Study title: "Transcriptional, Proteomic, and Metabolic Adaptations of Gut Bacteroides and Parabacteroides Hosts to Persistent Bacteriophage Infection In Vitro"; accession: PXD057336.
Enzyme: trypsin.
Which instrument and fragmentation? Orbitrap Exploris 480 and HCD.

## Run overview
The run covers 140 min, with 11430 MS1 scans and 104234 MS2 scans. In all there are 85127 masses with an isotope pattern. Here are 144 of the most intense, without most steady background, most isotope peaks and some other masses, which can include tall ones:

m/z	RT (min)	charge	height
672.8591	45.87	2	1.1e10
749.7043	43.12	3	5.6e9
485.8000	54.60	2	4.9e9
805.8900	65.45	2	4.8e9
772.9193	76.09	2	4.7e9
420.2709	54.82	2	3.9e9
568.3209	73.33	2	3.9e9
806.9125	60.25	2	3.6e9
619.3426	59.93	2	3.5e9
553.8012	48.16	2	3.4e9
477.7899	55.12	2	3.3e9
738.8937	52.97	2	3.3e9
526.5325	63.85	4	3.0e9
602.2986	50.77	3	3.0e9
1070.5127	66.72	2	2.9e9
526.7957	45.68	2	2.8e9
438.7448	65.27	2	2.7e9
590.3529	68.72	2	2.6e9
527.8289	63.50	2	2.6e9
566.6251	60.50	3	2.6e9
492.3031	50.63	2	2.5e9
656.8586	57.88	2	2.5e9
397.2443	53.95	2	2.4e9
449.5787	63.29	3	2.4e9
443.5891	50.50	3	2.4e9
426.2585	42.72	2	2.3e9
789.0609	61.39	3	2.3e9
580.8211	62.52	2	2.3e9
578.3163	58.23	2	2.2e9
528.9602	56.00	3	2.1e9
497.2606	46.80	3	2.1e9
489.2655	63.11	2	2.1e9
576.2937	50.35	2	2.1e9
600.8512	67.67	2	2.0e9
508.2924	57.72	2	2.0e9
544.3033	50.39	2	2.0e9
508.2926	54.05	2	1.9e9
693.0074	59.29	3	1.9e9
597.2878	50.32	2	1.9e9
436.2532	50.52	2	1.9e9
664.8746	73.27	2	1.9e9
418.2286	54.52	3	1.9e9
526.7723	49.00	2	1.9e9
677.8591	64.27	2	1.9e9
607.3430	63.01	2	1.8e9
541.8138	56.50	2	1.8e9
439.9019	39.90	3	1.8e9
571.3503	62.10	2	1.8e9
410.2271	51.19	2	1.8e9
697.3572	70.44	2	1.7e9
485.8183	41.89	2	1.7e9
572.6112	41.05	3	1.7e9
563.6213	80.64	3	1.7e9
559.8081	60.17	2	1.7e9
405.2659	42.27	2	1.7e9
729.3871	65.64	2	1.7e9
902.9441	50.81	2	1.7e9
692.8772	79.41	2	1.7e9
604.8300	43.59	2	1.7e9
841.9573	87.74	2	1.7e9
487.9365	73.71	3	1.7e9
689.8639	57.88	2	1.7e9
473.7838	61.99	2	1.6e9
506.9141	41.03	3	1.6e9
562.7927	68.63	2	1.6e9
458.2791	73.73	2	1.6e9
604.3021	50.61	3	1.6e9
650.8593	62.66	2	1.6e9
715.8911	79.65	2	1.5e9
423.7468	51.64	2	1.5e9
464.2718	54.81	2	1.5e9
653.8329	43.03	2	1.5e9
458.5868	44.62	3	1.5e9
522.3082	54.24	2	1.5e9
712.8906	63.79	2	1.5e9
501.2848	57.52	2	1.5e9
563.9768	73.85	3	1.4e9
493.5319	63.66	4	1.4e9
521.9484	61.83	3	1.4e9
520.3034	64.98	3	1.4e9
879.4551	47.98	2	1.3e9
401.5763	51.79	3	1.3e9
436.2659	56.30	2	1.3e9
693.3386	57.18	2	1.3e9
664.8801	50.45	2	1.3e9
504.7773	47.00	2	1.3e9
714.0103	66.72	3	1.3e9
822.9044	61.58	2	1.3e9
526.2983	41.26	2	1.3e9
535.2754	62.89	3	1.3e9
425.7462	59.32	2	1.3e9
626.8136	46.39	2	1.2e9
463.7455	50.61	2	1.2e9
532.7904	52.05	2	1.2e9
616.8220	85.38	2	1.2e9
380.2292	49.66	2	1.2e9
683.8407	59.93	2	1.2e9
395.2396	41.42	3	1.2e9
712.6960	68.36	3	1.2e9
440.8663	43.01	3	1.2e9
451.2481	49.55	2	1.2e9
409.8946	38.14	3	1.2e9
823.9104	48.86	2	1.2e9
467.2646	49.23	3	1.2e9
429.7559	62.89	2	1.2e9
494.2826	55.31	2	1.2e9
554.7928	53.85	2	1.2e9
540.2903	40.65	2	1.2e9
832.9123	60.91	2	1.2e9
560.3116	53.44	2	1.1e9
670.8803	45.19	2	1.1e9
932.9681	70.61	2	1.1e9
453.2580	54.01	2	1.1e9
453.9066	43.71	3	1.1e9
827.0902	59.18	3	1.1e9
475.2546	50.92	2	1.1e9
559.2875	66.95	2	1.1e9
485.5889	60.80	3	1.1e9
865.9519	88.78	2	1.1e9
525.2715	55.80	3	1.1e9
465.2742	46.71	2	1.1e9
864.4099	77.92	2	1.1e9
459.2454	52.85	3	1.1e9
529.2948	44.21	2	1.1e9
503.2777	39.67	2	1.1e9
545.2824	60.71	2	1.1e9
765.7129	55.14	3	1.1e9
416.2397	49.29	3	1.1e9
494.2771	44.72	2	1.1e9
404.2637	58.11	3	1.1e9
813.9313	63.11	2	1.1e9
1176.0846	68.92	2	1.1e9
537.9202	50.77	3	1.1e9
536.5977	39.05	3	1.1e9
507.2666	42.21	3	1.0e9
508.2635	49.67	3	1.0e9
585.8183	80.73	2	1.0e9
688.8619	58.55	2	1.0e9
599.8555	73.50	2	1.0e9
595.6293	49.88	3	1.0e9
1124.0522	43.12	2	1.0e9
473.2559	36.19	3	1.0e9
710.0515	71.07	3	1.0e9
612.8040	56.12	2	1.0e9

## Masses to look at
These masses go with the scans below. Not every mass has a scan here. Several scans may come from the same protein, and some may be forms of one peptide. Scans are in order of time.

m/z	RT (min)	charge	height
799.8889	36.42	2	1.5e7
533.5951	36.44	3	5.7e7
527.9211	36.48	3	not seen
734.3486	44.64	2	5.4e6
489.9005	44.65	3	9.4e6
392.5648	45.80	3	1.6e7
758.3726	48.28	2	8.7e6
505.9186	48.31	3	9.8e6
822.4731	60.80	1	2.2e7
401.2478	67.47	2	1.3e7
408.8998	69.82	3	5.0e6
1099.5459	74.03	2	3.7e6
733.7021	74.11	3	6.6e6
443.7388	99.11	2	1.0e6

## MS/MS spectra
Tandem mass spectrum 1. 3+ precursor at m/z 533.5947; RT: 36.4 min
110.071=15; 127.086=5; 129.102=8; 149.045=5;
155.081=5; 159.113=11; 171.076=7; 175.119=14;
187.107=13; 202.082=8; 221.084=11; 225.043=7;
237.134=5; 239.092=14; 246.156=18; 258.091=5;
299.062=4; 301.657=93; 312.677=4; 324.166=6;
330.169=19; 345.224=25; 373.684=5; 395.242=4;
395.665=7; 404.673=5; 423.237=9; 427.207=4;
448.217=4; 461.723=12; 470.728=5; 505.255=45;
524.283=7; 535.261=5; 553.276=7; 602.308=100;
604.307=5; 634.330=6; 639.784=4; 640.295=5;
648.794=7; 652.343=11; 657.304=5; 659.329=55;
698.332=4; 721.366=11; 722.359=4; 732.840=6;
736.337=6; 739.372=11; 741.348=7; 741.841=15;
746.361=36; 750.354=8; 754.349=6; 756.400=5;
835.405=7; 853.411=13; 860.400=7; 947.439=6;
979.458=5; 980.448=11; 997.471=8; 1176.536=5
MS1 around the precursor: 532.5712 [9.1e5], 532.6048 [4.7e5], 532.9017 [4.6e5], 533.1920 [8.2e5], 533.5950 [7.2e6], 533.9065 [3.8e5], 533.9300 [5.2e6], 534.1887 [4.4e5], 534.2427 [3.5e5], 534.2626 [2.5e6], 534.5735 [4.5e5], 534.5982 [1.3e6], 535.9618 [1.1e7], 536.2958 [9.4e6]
ID: VSVHTQSNSGPC(cam)VAR (0.99)
From: Putative glycosyltransferase EpsJ (epsJ_3, A0A6N2X0S7, Bacteroides intestinalis)
Peak identities: y1 175.119 | y2 246.156 | y3 345.224 | y4 505.255 | y5 602.308 | y5++ 301.657 | y6 659.329 | y6++ 330.169 | y7 746.361 | y7++ 373.684 | y8 860.400 | y9 947.439 | y11 1176.536 | y12++ 657.304 | y14++ 750.354 | b2 187.107 | b4 423.237 | b5 524.283 | b6 652.343 | b7 739.372 | b8 853.411 | b8++ 427.207 | b9++ 470.728 | b10 997.471 | y12-NH3++ 648.794 | y14-H2O++ 741.348 | y14-NH3++ 741.841 | b6-H2O 634.330 | b7-H2O 721.366 | b8-H2O 835.405 | b9-H2O++ 461.723 | b10-H2O 979.458 | b10-NH3 980.448 | a2 159.113 | a4 395.242 | internal-GP-CO 127.086 | internal-GP 155.081 | internal-SN 202.082 | internal-VH 237.134 | internal-PC(cam) 258.091 | internal-SVH 324.166 | Imm-H 110.071

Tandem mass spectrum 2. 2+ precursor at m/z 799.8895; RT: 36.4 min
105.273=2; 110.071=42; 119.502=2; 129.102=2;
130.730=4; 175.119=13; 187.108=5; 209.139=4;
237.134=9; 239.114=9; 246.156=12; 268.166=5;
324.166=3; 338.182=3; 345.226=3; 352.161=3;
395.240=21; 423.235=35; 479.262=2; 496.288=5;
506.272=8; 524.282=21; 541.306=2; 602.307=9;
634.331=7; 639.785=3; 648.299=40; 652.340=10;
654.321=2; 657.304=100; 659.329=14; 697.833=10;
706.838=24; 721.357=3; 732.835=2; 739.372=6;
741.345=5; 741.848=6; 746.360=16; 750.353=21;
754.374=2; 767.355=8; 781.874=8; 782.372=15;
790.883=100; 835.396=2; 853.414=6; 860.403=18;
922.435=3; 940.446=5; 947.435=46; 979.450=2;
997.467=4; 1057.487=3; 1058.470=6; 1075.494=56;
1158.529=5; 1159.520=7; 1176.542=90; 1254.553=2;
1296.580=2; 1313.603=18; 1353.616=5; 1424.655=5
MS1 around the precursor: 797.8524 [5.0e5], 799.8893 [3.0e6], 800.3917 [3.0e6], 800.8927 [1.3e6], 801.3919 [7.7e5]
Same neutral mass as scan 1, in a different charge state and at about the same time. Shared peaks include scan 1's y5, y6, y7, y8, y9, y11, y12++ and y14++.
ID: VSVHTQSNSGPC(cam)VAR (0.99)
From: Putative glycosyltransferase EpsJ (epsJ_3, A0A6N2X0S7, Bacteroides intestinalis)
Peak identities: y1 175.119 | y2 246.156 | y3 345.226 | y5 602.307 | y6 659.329 | y7 746.360 | y8 860.403 | y9 947.435 | y10 1075.494 | y11 1176.542 | y12 1313.603 | y12++ 657.304 | y13++ 706.838 | y14++ 750.353 | b2 187.108 | b4 423.235 | b5 524.282 | b6 652.340 | b7 739.372 | b8 853.414 | b9 940.446 | b10 997.467 | b12 1254.553 | b13 1353.616 | b14 1424.655 | y10-H2O 1057.487 | y10-NH3 1058.470 | y11-H2O 1158.529 | y11-NH3 1159.520 | y12-NH3 1296.580 | y12-H2O++ 648.299 | y13-H2O++ 697.833 | y14-H2O++ 741.345 | y14-NH3++ 741.848 | b3-H2O 268.166 | b5-H2O 506.272 | b6-H2O 634.331 | b7-H2O 721.357 | b9-H2O 922.435 | b10-H2O 979.450 | a4 395.240 | a5 496.288 | precursor-H2O++ 790.883 | internal-VH-CO 209.139 | internal-VH 237.134 | internal-HT 239.114 | internal-SVH 324.166 | internal-VHT 338.182 | Imm-H 110.071

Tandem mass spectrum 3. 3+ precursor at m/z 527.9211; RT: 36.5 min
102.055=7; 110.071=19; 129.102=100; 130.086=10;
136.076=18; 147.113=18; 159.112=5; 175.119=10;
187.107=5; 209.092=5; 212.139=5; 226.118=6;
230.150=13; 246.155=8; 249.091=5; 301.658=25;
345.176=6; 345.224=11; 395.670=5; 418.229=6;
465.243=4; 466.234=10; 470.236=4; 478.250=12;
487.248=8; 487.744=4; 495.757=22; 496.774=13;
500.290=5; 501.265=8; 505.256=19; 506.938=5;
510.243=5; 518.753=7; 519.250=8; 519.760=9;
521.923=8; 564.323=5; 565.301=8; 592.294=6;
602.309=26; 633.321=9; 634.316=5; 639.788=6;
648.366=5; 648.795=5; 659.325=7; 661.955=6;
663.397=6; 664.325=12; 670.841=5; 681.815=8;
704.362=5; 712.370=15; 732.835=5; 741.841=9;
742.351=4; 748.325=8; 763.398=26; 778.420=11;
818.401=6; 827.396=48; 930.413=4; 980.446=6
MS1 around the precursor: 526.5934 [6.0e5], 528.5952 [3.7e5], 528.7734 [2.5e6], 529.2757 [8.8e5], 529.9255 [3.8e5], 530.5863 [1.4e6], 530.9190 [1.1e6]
Against scan 1, the neutral mass is about 17.02 Da lighter. Shared peaks include that scan's b2, y1, y2, y3, y4, y5, y5++ and y6. Moved by the same mass, divided by the ion's charge: that scan's b10 to 980.446, y9 to 930.413, y12++ to 648.795, y14++ to 741.841.
ID: VSVHTQSN(-nh3)SGPC(cam)VAR (0.55) or VSVHTQ(-nh3)SNSGPC(cam)VAR (0.15)
From: Putative glycosyltransferase EpsJ (epsJ_3, A0A6N2X0S7, Bacteroides intestinalis), if the peptide is right
Peak identities, assuming the first: y1 175.119 | y2 246.155 | y3 345.224 | y4 505.256 | y5 602.309 | y5++ 301.658 | y6 659.325 | y9 930.413 | y12++ 648.795 | y14++ 741.841 | b2 187.107 | b10 980.446 | y4-H2O 487.248 | y12-H2O++ 639.788 | y14-H2O++ 732.835 | a2 159.112 | precursor-H2O+++ 521.923 | Imm-H 110.071

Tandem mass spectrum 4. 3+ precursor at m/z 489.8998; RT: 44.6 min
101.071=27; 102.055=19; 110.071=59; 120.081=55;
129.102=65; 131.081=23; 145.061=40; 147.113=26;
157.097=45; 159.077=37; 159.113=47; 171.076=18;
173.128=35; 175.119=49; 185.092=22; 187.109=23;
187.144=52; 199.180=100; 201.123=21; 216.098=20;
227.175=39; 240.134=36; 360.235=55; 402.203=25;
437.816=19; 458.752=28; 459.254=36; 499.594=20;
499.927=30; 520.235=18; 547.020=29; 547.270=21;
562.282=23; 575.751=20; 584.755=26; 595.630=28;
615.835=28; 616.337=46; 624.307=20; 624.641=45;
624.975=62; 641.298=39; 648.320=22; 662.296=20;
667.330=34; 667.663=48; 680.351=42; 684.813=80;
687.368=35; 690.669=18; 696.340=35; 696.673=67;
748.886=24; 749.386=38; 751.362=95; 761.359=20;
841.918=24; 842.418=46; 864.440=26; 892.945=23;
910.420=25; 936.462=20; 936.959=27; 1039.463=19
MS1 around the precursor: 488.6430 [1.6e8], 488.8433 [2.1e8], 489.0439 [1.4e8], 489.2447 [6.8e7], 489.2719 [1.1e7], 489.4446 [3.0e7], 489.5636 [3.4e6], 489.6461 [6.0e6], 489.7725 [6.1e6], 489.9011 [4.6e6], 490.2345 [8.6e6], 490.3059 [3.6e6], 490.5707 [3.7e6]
ID: VSLEEGC(cam)KNFER (0.99)
From: Putative glycosyltransferase EpsJ (epsJ_3, A0A6N2X0S7, Bacteroides intestinalis)
Peak identities: y1 175.119 | y7 910.420 | y8 1039.463 | y8++ 520.235 | y9++ 584.755 | y10++ 641.298 | y11++ 684.813 | b2 187.109 | y9-H2O++ 575.751 | a2 159.113 | Imm-E 102.055 | Imm-F 120.081

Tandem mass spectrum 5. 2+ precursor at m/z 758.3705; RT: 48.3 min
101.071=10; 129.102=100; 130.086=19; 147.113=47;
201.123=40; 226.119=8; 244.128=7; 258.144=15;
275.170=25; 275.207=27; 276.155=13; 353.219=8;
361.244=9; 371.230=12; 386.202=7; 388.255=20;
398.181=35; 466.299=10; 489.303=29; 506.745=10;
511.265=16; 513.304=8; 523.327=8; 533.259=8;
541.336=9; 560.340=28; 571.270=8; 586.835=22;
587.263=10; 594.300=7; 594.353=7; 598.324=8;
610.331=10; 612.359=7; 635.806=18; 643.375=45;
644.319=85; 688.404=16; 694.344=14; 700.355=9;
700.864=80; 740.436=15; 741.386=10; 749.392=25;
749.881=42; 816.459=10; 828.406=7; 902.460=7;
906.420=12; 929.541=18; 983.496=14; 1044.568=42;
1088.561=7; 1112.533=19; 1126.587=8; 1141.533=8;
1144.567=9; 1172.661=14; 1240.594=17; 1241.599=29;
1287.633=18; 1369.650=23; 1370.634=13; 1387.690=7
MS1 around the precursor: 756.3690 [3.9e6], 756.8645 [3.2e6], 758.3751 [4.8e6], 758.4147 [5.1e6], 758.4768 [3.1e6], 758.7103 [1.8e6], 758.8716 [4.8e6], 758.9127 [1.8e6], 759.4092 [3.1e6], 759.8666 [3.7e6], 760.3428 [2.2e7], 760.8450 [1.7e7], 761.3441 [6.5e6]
ID: DLPQRPFEEQEK (0.90)
From: Putative glycosyltransferase EpsJ (epsJ_3, A0A6N2X0S7, Bacteroides intestinalis)
Peak identities: y1 147.113 | y2 276.155 | y4 533.259 | y7 906.420 | y10 1287.633 | y10++ 644.319 | y11++ 700.864 | b5 610.331 | b8 983.496 | b9 1112.533 | b10 1240.594 | b11 1369.650 | y1-H2O 129.102 | y1-NH3 130.086 | y2-H2O 258.144 | y3-H2O 386.202 | y10-NH3++ 635.806 | a2 201.123 | Imm-Q 101.071

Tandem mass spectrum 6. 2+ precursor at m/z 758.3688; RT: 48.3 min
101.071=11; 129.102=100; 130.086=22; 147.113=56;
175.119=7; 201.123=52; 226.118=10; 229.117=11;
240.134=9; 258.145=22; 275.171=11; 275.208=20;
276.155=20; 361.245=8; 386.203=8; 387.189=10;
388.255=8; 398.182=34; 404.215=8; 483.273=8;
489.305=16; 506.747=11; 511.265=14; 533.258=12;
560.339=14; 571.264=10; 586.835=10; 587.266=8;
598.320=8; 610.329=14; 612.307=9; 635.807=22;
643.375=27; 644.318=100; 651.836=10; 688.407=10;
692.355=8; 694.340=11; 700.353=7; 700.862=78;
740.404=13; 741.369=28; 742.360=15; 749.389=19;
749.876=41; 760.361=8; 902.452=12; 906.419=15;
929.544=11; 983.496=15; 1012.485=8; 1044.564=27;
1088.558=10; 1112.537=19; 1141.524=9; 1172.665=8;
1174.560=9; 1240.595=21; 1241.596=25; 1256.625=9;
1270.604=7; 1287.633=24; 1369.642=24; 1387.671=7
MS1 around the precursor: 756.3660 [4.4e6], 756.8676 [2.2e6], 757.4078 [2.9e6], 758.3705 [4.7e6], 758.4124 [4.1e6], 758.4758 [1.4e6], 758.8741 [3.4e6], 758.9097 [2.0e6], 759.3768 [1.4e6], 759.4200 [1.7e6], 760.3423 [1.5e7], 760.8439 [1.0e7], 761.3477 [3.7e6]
The same precursor as scan 5 and at about the same time. Recurring here: scan 5's b11, y1, y2, y4, y7, y10, y10++ and y11++.
ID: DLPQRPFEEQEK (0.90)
From: Putative glycosyltransferase EpsJ (epsJ_3, A0A6N2X0S7, Bacteroides intestinalis)
Peak identities: y1 147.113 | y2 276.155 | y3 404.215 | y4 533.258 | y7 906.419 | y10 1287.633 | y10++ 644.318 | y11++ 700.862 | b2 229.117 | b5 610.329 | b8 983.496 | b9 1112.537 | b10 1240.595 | b11 1369.642 | y1-H2O 129.102 | y1-NH3 130.086 | y2-H2O 258.145 | y3-H2O 386.203 | y3-NH3 387.189 | y10-NH3 1270.604 | y10-NH3++ 635.807 | y11-NH3++ 692.355 | a2 201.123 | internal-PQ 226.118 | Imm-Q 101.071 | b10 isotope 1241.596

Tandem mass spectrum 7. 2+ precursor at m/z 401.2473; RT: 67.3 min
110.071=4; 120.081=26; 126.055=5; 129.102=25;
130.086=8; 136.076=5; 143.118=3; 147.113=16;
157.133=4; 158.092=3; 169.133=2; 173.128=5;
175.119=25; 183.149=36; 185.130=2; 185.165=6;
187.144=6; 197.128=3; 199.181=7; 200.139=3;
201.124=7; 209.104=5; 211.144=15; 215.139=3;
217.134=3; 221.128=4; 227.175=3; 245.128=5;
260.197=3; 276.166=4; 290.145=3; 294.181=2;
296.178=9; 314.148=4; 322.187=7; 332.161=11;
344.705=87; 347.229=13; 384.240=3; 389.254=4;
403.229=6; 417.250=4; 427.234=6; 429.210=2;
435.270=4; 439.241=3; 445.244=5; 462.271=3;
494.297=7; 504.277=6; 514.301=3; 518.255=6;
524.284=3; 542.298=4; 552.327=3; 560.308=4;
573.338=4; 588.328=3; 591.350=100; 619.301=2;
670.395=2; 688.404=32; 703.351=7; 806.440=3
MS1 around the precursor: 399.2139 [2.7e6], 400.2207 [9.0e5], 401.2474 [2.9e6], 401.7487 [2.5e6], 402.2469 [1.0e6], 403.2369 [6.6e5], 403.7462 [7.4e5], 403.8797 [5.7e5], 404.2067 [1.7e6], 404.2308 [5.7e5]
ID: LPPFSLK (0.99)
From: Putative glycosyltransferase EpsJ (epsJ_3, A0A6N2X0S7, Bacteroides intestinalis)
Peak identities: y1 147.113 | y2 260.197 | y3 347.229 | y4 494.297 | y5 591.350 | y5++ 296.178 | y6 688.404 | y6++ 344.705 | b2 211.144 | b5 542.298 | y1-H2O 129.102 | y1-NH3 130.086 | y5-H2O 573.338 | y6-H2O 670.395 | b5-H2O 524.284 | a2 183.149 | a5 514.301 | internal-SL-CO 173.128 | internal-SL 201.124 | internal-PF-CO 217.134 | internal-PF 245.128 | internal-PFS-H2O 314.148 | internal-PFS 332.161 | internal-PPFS 429.210 | internal-PFSL 445.244 | Imm-F 120.081

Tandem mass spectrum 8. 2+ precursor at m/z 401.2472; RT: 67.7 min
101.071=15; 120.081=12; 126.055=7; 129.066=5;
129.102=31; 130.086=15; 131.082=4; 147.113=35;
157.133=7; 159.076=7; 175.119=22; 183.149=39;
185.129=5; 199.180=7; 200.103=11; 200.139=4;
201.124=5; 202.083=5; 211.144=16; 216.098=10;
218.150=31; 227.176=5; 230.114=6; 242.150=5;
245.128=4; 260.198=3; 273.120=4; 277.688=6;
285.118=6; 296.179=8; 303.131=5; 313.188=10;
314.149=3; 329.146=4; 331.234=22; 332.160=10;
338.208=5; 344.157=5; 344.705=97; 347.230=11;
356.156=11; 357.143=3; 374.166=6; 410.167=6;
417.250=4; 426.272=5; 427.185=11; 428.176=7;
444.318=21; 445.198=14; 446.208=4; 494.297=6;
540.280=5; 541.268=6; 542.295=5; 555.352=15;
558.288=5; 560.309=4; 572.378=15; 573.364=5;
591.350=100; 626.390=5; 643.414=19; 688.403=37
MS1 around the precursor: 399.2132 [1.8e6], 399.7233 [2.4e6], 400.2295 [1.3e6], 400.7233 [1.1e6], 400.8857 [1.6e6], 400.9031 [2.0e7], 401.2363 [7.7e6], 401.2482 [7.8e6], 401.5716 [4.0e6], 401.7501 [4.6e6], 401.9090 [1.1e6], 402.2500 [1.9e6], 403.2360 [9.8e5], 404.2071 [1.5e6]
The same precursor as scan 7 and at about the same time. Recurring here: scan 7's y1, y2, y3, y4, y5, y5++, y6 and y6++.
ID: LPPFSLK (0.99)
From: Putative glycosyltransferase EpsJ (epsJ_3, A0A6N2X0S7, Bacteroides intestinalis)
Peak identities: y1 147.113 | y2 260.198 | y3 347.230 | y4 494.297 | y5 591.350 | y5++ 296.179 | y6 688.403 | y6++ 344.705 | b2 211.144 | b5 542.295 | y1-H2O 129.102 | y1-NH3 130.086 | a2 183.149 | internal-SL 201.124 | internal-PF 245.128 | internal-PFS-H2O 314.149 | internal-PFS 332.160 | Imm-F 120.081
Apparently also in the isolation window: TNSAALAQILAK/3 at m/z 400.90, with b2 216.098 | y2 218.150 | b3 303.131 | y3 331.234 | b4 374.166 | y4 444.318 | b6 558.288 | y5 572.378 | y6 643.414

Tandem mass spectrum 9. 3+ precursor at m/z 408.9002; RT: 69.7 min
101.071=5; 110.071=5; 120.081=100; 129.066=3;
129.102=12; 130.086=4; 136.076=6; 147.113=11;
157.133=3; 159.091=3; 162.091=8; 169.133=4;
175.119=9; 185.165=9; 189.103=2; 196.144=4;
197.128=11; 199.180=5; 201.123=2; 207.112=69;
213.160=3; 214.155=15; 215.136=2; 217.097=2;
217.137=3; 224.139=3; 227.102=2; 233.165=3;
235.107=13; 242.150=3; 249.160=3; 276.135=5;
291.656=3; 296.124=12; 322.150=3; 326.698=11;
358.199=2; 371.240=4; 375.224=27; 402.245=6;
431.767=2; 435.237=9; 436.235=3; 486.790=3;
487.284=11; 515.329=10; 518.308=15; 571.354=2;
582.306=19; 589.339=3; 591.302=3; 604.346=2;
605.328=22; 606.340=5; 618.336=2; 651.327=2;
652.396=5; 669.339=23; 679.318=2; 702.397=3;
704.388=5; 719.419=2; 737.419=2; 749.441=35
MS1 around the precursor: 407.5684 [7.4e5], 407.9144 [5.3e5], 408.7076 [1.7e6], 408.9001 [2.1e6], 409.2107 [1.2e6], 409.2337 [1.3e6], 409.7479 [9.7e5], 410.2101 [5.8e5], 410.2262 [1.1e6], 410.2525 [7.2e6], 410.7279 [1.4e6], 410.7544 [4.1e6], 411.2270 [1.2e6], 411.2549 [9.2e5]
ID: SFQIPHLLNR (0.99)
From: Putative glycosyltransferase EpsJ (epsJ_3, A0A6N2X0S7, Bacteroides intestinalis)
Peak identities: y1 175.119 | y3 402.245 | y4 515.329 | y5++ 326.698 | y6 749.441 | y6++ 375.224 | y7++ 431.767 | b2 235.107 | y8-NH3++ 487.284 | b2-H2O 217.097 | a2 207.112 | internal-QI-CO 214.155 | internal-QI 242.150 | internal-FQ 276.135 | Imm-Q 101.071 | Imm-H 110.071 | Imm-F 120.081

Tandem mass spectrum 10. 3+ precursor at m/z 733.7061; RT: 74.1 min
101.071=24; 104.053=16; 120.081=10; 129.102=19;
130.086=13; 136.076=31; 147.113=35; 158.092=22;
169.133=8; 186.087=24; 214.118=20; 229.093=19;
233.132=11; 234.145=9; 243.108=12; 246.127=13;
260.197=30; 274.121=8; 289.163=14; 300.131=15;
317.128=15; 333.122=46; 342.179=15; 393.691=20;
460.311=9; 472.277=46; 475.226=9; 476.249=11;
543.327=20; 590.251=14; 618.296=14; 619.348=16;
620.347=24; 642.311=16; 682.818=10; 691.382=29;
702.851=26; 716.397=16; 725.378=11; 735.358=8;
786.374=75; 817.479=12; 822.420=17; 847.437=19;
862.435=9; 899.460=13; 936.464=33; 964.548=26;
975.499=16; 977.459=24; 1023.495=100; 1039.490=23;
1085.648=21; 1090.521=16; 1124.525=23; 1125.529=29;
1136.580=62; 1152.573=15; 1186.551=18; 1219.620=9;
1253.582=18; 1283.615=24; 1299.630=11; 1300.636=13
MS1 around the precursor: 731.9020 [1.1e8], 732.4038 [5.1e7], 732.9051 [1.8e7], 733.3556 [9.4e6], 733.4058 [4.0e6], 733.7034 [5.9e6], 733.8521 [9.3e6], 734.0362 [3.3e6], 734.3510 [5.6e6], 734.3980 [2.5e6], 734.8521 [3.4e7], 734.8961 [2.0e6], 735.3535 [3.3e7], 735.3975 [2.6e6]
ID: NNAISLSHGEYILPVDADNR at M+1 (0.90)
From: Putative glycosyltransferase EpsJ (epsJ_3, A0A6N2X0S7, Bacteroides intestinalis)
Peak identities: y2 289.163 | y4 475.226 | y5 590.251 | y7 786.374 | y7++ 393.691 | y8 899.460 | b2 229.093 | b3 300.131 | b10 1023.495 | b11 1186.551 | b12 1299.630 | b16++ 862.435 | y1-NH3 158.092 | Imm-Y 136.076 | b12 isotope 1300.636

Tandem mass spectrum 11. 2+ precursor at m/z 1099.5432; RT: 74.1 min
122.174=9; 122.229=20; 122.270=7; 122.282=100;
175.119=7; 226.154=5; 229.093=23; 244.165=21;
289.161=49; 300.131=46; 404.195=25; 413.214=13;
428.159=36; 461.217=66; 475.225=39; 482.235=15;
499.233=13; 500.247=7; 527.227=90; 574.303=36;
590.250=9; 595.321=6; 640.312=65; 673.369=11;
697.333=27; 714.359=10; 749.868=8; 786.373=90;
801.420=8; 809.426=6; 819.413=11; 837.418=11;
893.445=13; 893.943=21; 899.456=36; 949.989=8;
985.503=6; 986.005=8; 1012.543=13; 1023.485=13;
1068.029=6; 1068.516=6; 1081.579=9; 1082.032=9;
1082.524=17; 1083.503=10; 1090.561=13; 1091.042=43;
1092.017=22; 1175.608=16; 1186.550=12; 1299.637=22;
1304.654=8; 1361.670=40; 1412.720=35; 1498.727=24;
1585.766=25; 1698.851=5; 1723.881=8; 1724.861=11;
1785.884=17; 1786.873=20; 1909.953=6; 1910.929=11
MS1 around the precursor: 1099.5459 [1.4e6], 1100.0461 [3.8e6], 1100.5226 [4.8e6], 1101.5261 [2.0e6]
ID: NNAISLSHGEYILPVDADNR (0.99)
From: Putative glycosyltransferase EpsJ (epsJ_3, A0A6N2X0S7, Bacteroides intestinalis)
Peak identities: y1 175.119 | y2 289.161 | y3 404.195 | y4 475.225 | y5 590.250 | y7 786.373 | y8 899.456 | y9 1012.543 | y10 1175.608 | y11 1304.654 | y12 1361.670 | y13 1498.727 | y13++ 749.868 | y14 1585.766 | y15 1698.851 | y16 1785.884 | y16++ 893.445 | y17++ 949.989 | y18++ 985.503 | b2 229.093 | b3 300.131 | b4 413.214 | b5 500.247 | b8 837.418 | b10 1023.485 | b11 1186.550 | b12 1299.637 | b13 1412.720 | b16 1723.881 | b18 1909.953 | b5-H2O 482.235 | b6-H2O 595.321 | b8-H2O 819.413 | a8 809.426 | precursor-NH3++ 1091.042 | y16++ isotope 893.943 | y18++ isotope 986.005 | y16 isotope 1786.873

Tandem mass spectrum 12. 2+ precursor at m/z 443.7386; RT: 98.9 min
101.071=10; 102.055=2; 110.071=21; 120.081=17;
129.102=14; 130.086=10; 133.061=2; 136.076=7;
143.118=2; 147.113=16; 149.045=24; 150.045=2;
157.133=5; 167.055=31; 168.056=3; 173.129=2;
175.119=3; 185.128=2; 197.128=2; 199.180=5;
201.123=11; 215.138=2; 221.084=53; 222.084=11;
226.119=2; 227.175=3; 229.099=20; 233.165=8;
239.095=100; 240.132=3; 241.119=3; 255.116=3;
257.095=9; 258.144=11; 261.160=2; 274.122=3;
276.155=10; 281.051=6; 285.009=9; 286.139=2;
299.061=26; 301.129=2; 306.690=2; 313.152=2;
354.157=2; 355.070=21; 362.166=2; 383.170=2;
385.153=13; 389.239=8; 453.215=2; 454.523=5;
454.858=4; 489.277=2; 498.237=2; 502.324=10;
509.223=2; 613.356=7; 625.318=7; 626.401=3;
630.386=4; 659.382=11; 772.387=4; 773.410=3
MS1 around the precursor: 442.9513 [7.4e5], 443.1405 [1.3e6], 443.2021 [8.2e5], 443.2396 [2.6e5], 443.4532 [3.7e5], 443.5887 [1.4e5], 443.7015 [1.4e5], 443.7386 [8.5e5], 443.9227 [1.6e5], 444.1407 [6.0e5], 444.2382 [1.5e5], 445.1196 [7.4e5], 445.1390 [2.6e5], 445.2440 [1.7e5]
ID: C(cam)LQ(-nh3)LIEK (0.65)
From: Putative glycosyltransferase EpsJ (epsJ_3, A0A6N2X0S7, Bacteroides intestinalis), if the peptide is right
Peak identities: y1 147.113 | y2 276.155 | y3 389.239 | y4 502.324 | y5 613.356 | b2 274.122 | b3 385.153 | b4 498.237 | y1-H2O 129.102 | y1-NH3 130.086 | y2-H2O 258.144 | Imm-E 102.055

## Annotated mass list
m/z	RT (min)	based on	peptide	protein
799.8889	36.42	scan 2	VSVHTQSNSGPC(cam)VAR	Putative glycosyltransferase EpsJ (A0A6N2X0S7)
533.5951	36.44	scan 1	VSVHTQSNSGPC(cam)VAR	Putative glycosyltransferase EpsJ (A0A6N2X0S7)
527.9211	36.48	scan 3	VSVHTQSN(-nh3)SGPC(cam)VAR (uncertain)	Putative glycosyltransferase EpsJ (A0A6N2X0S7), if the peptide is right
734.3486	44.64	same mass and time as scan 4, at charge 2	VSLEEGC(cam)KNFER	Putative glycosyltransferase EpsJ (A0A6N2X0S7)
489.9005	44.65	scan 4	VSLEEGC(cam)KNFER	Putative glycosyltransferase EpsJ (A0A6N2X0S7)
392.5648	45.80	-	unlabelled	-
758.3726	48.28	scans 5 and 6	DLPQRPFEEQEK	Putative glycosyltransferase EpsJ (A0A6N2X0S7)
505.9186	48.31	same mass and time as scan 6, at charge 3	DLPQRPFEEQEK	Putative glycosyltransferase EpsJ (A0A6N2X0S7)
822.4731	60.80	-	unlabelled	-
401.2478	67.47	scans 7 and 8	LPPFSLK	Putative glycosyltransferase EpsJ (A0A6N2X0S7)
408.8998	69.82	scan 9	SFQIPHLLNR	Putative glycosyltransferase EpsJ (A0A6N2X0S7)
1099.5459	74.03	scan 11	NNAISLSHGEYILPVDADNR	Putative glycosyltransferase EpsJ (A0A6N2X0S7)
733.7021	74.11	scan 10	NNAISLSHGEYILPVDADNR at M+1	Putative glycosyltransferase EpsJ (A0A6N2X0S7)
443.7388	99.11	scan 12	C(cam)LQ(-nh3)LIEK (uncertain)	Putative glycosyltransferase EpsJ (A0A6N2X0S7), if the peptide is right

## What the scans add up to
- Scans 1, 2, 4, 5, 6, 7, 8, 9, 10 and 11: 6 peptides of Putative glycosyltransferase EpsJ (epsJ_3, A0A6N2X0S7, Bacteroides intestinalis). These scans cover residues 61-95, 133-139, 305-314, 375-386 and 437-448 of its 493 residues. Scans 3 and 12 may belong here too.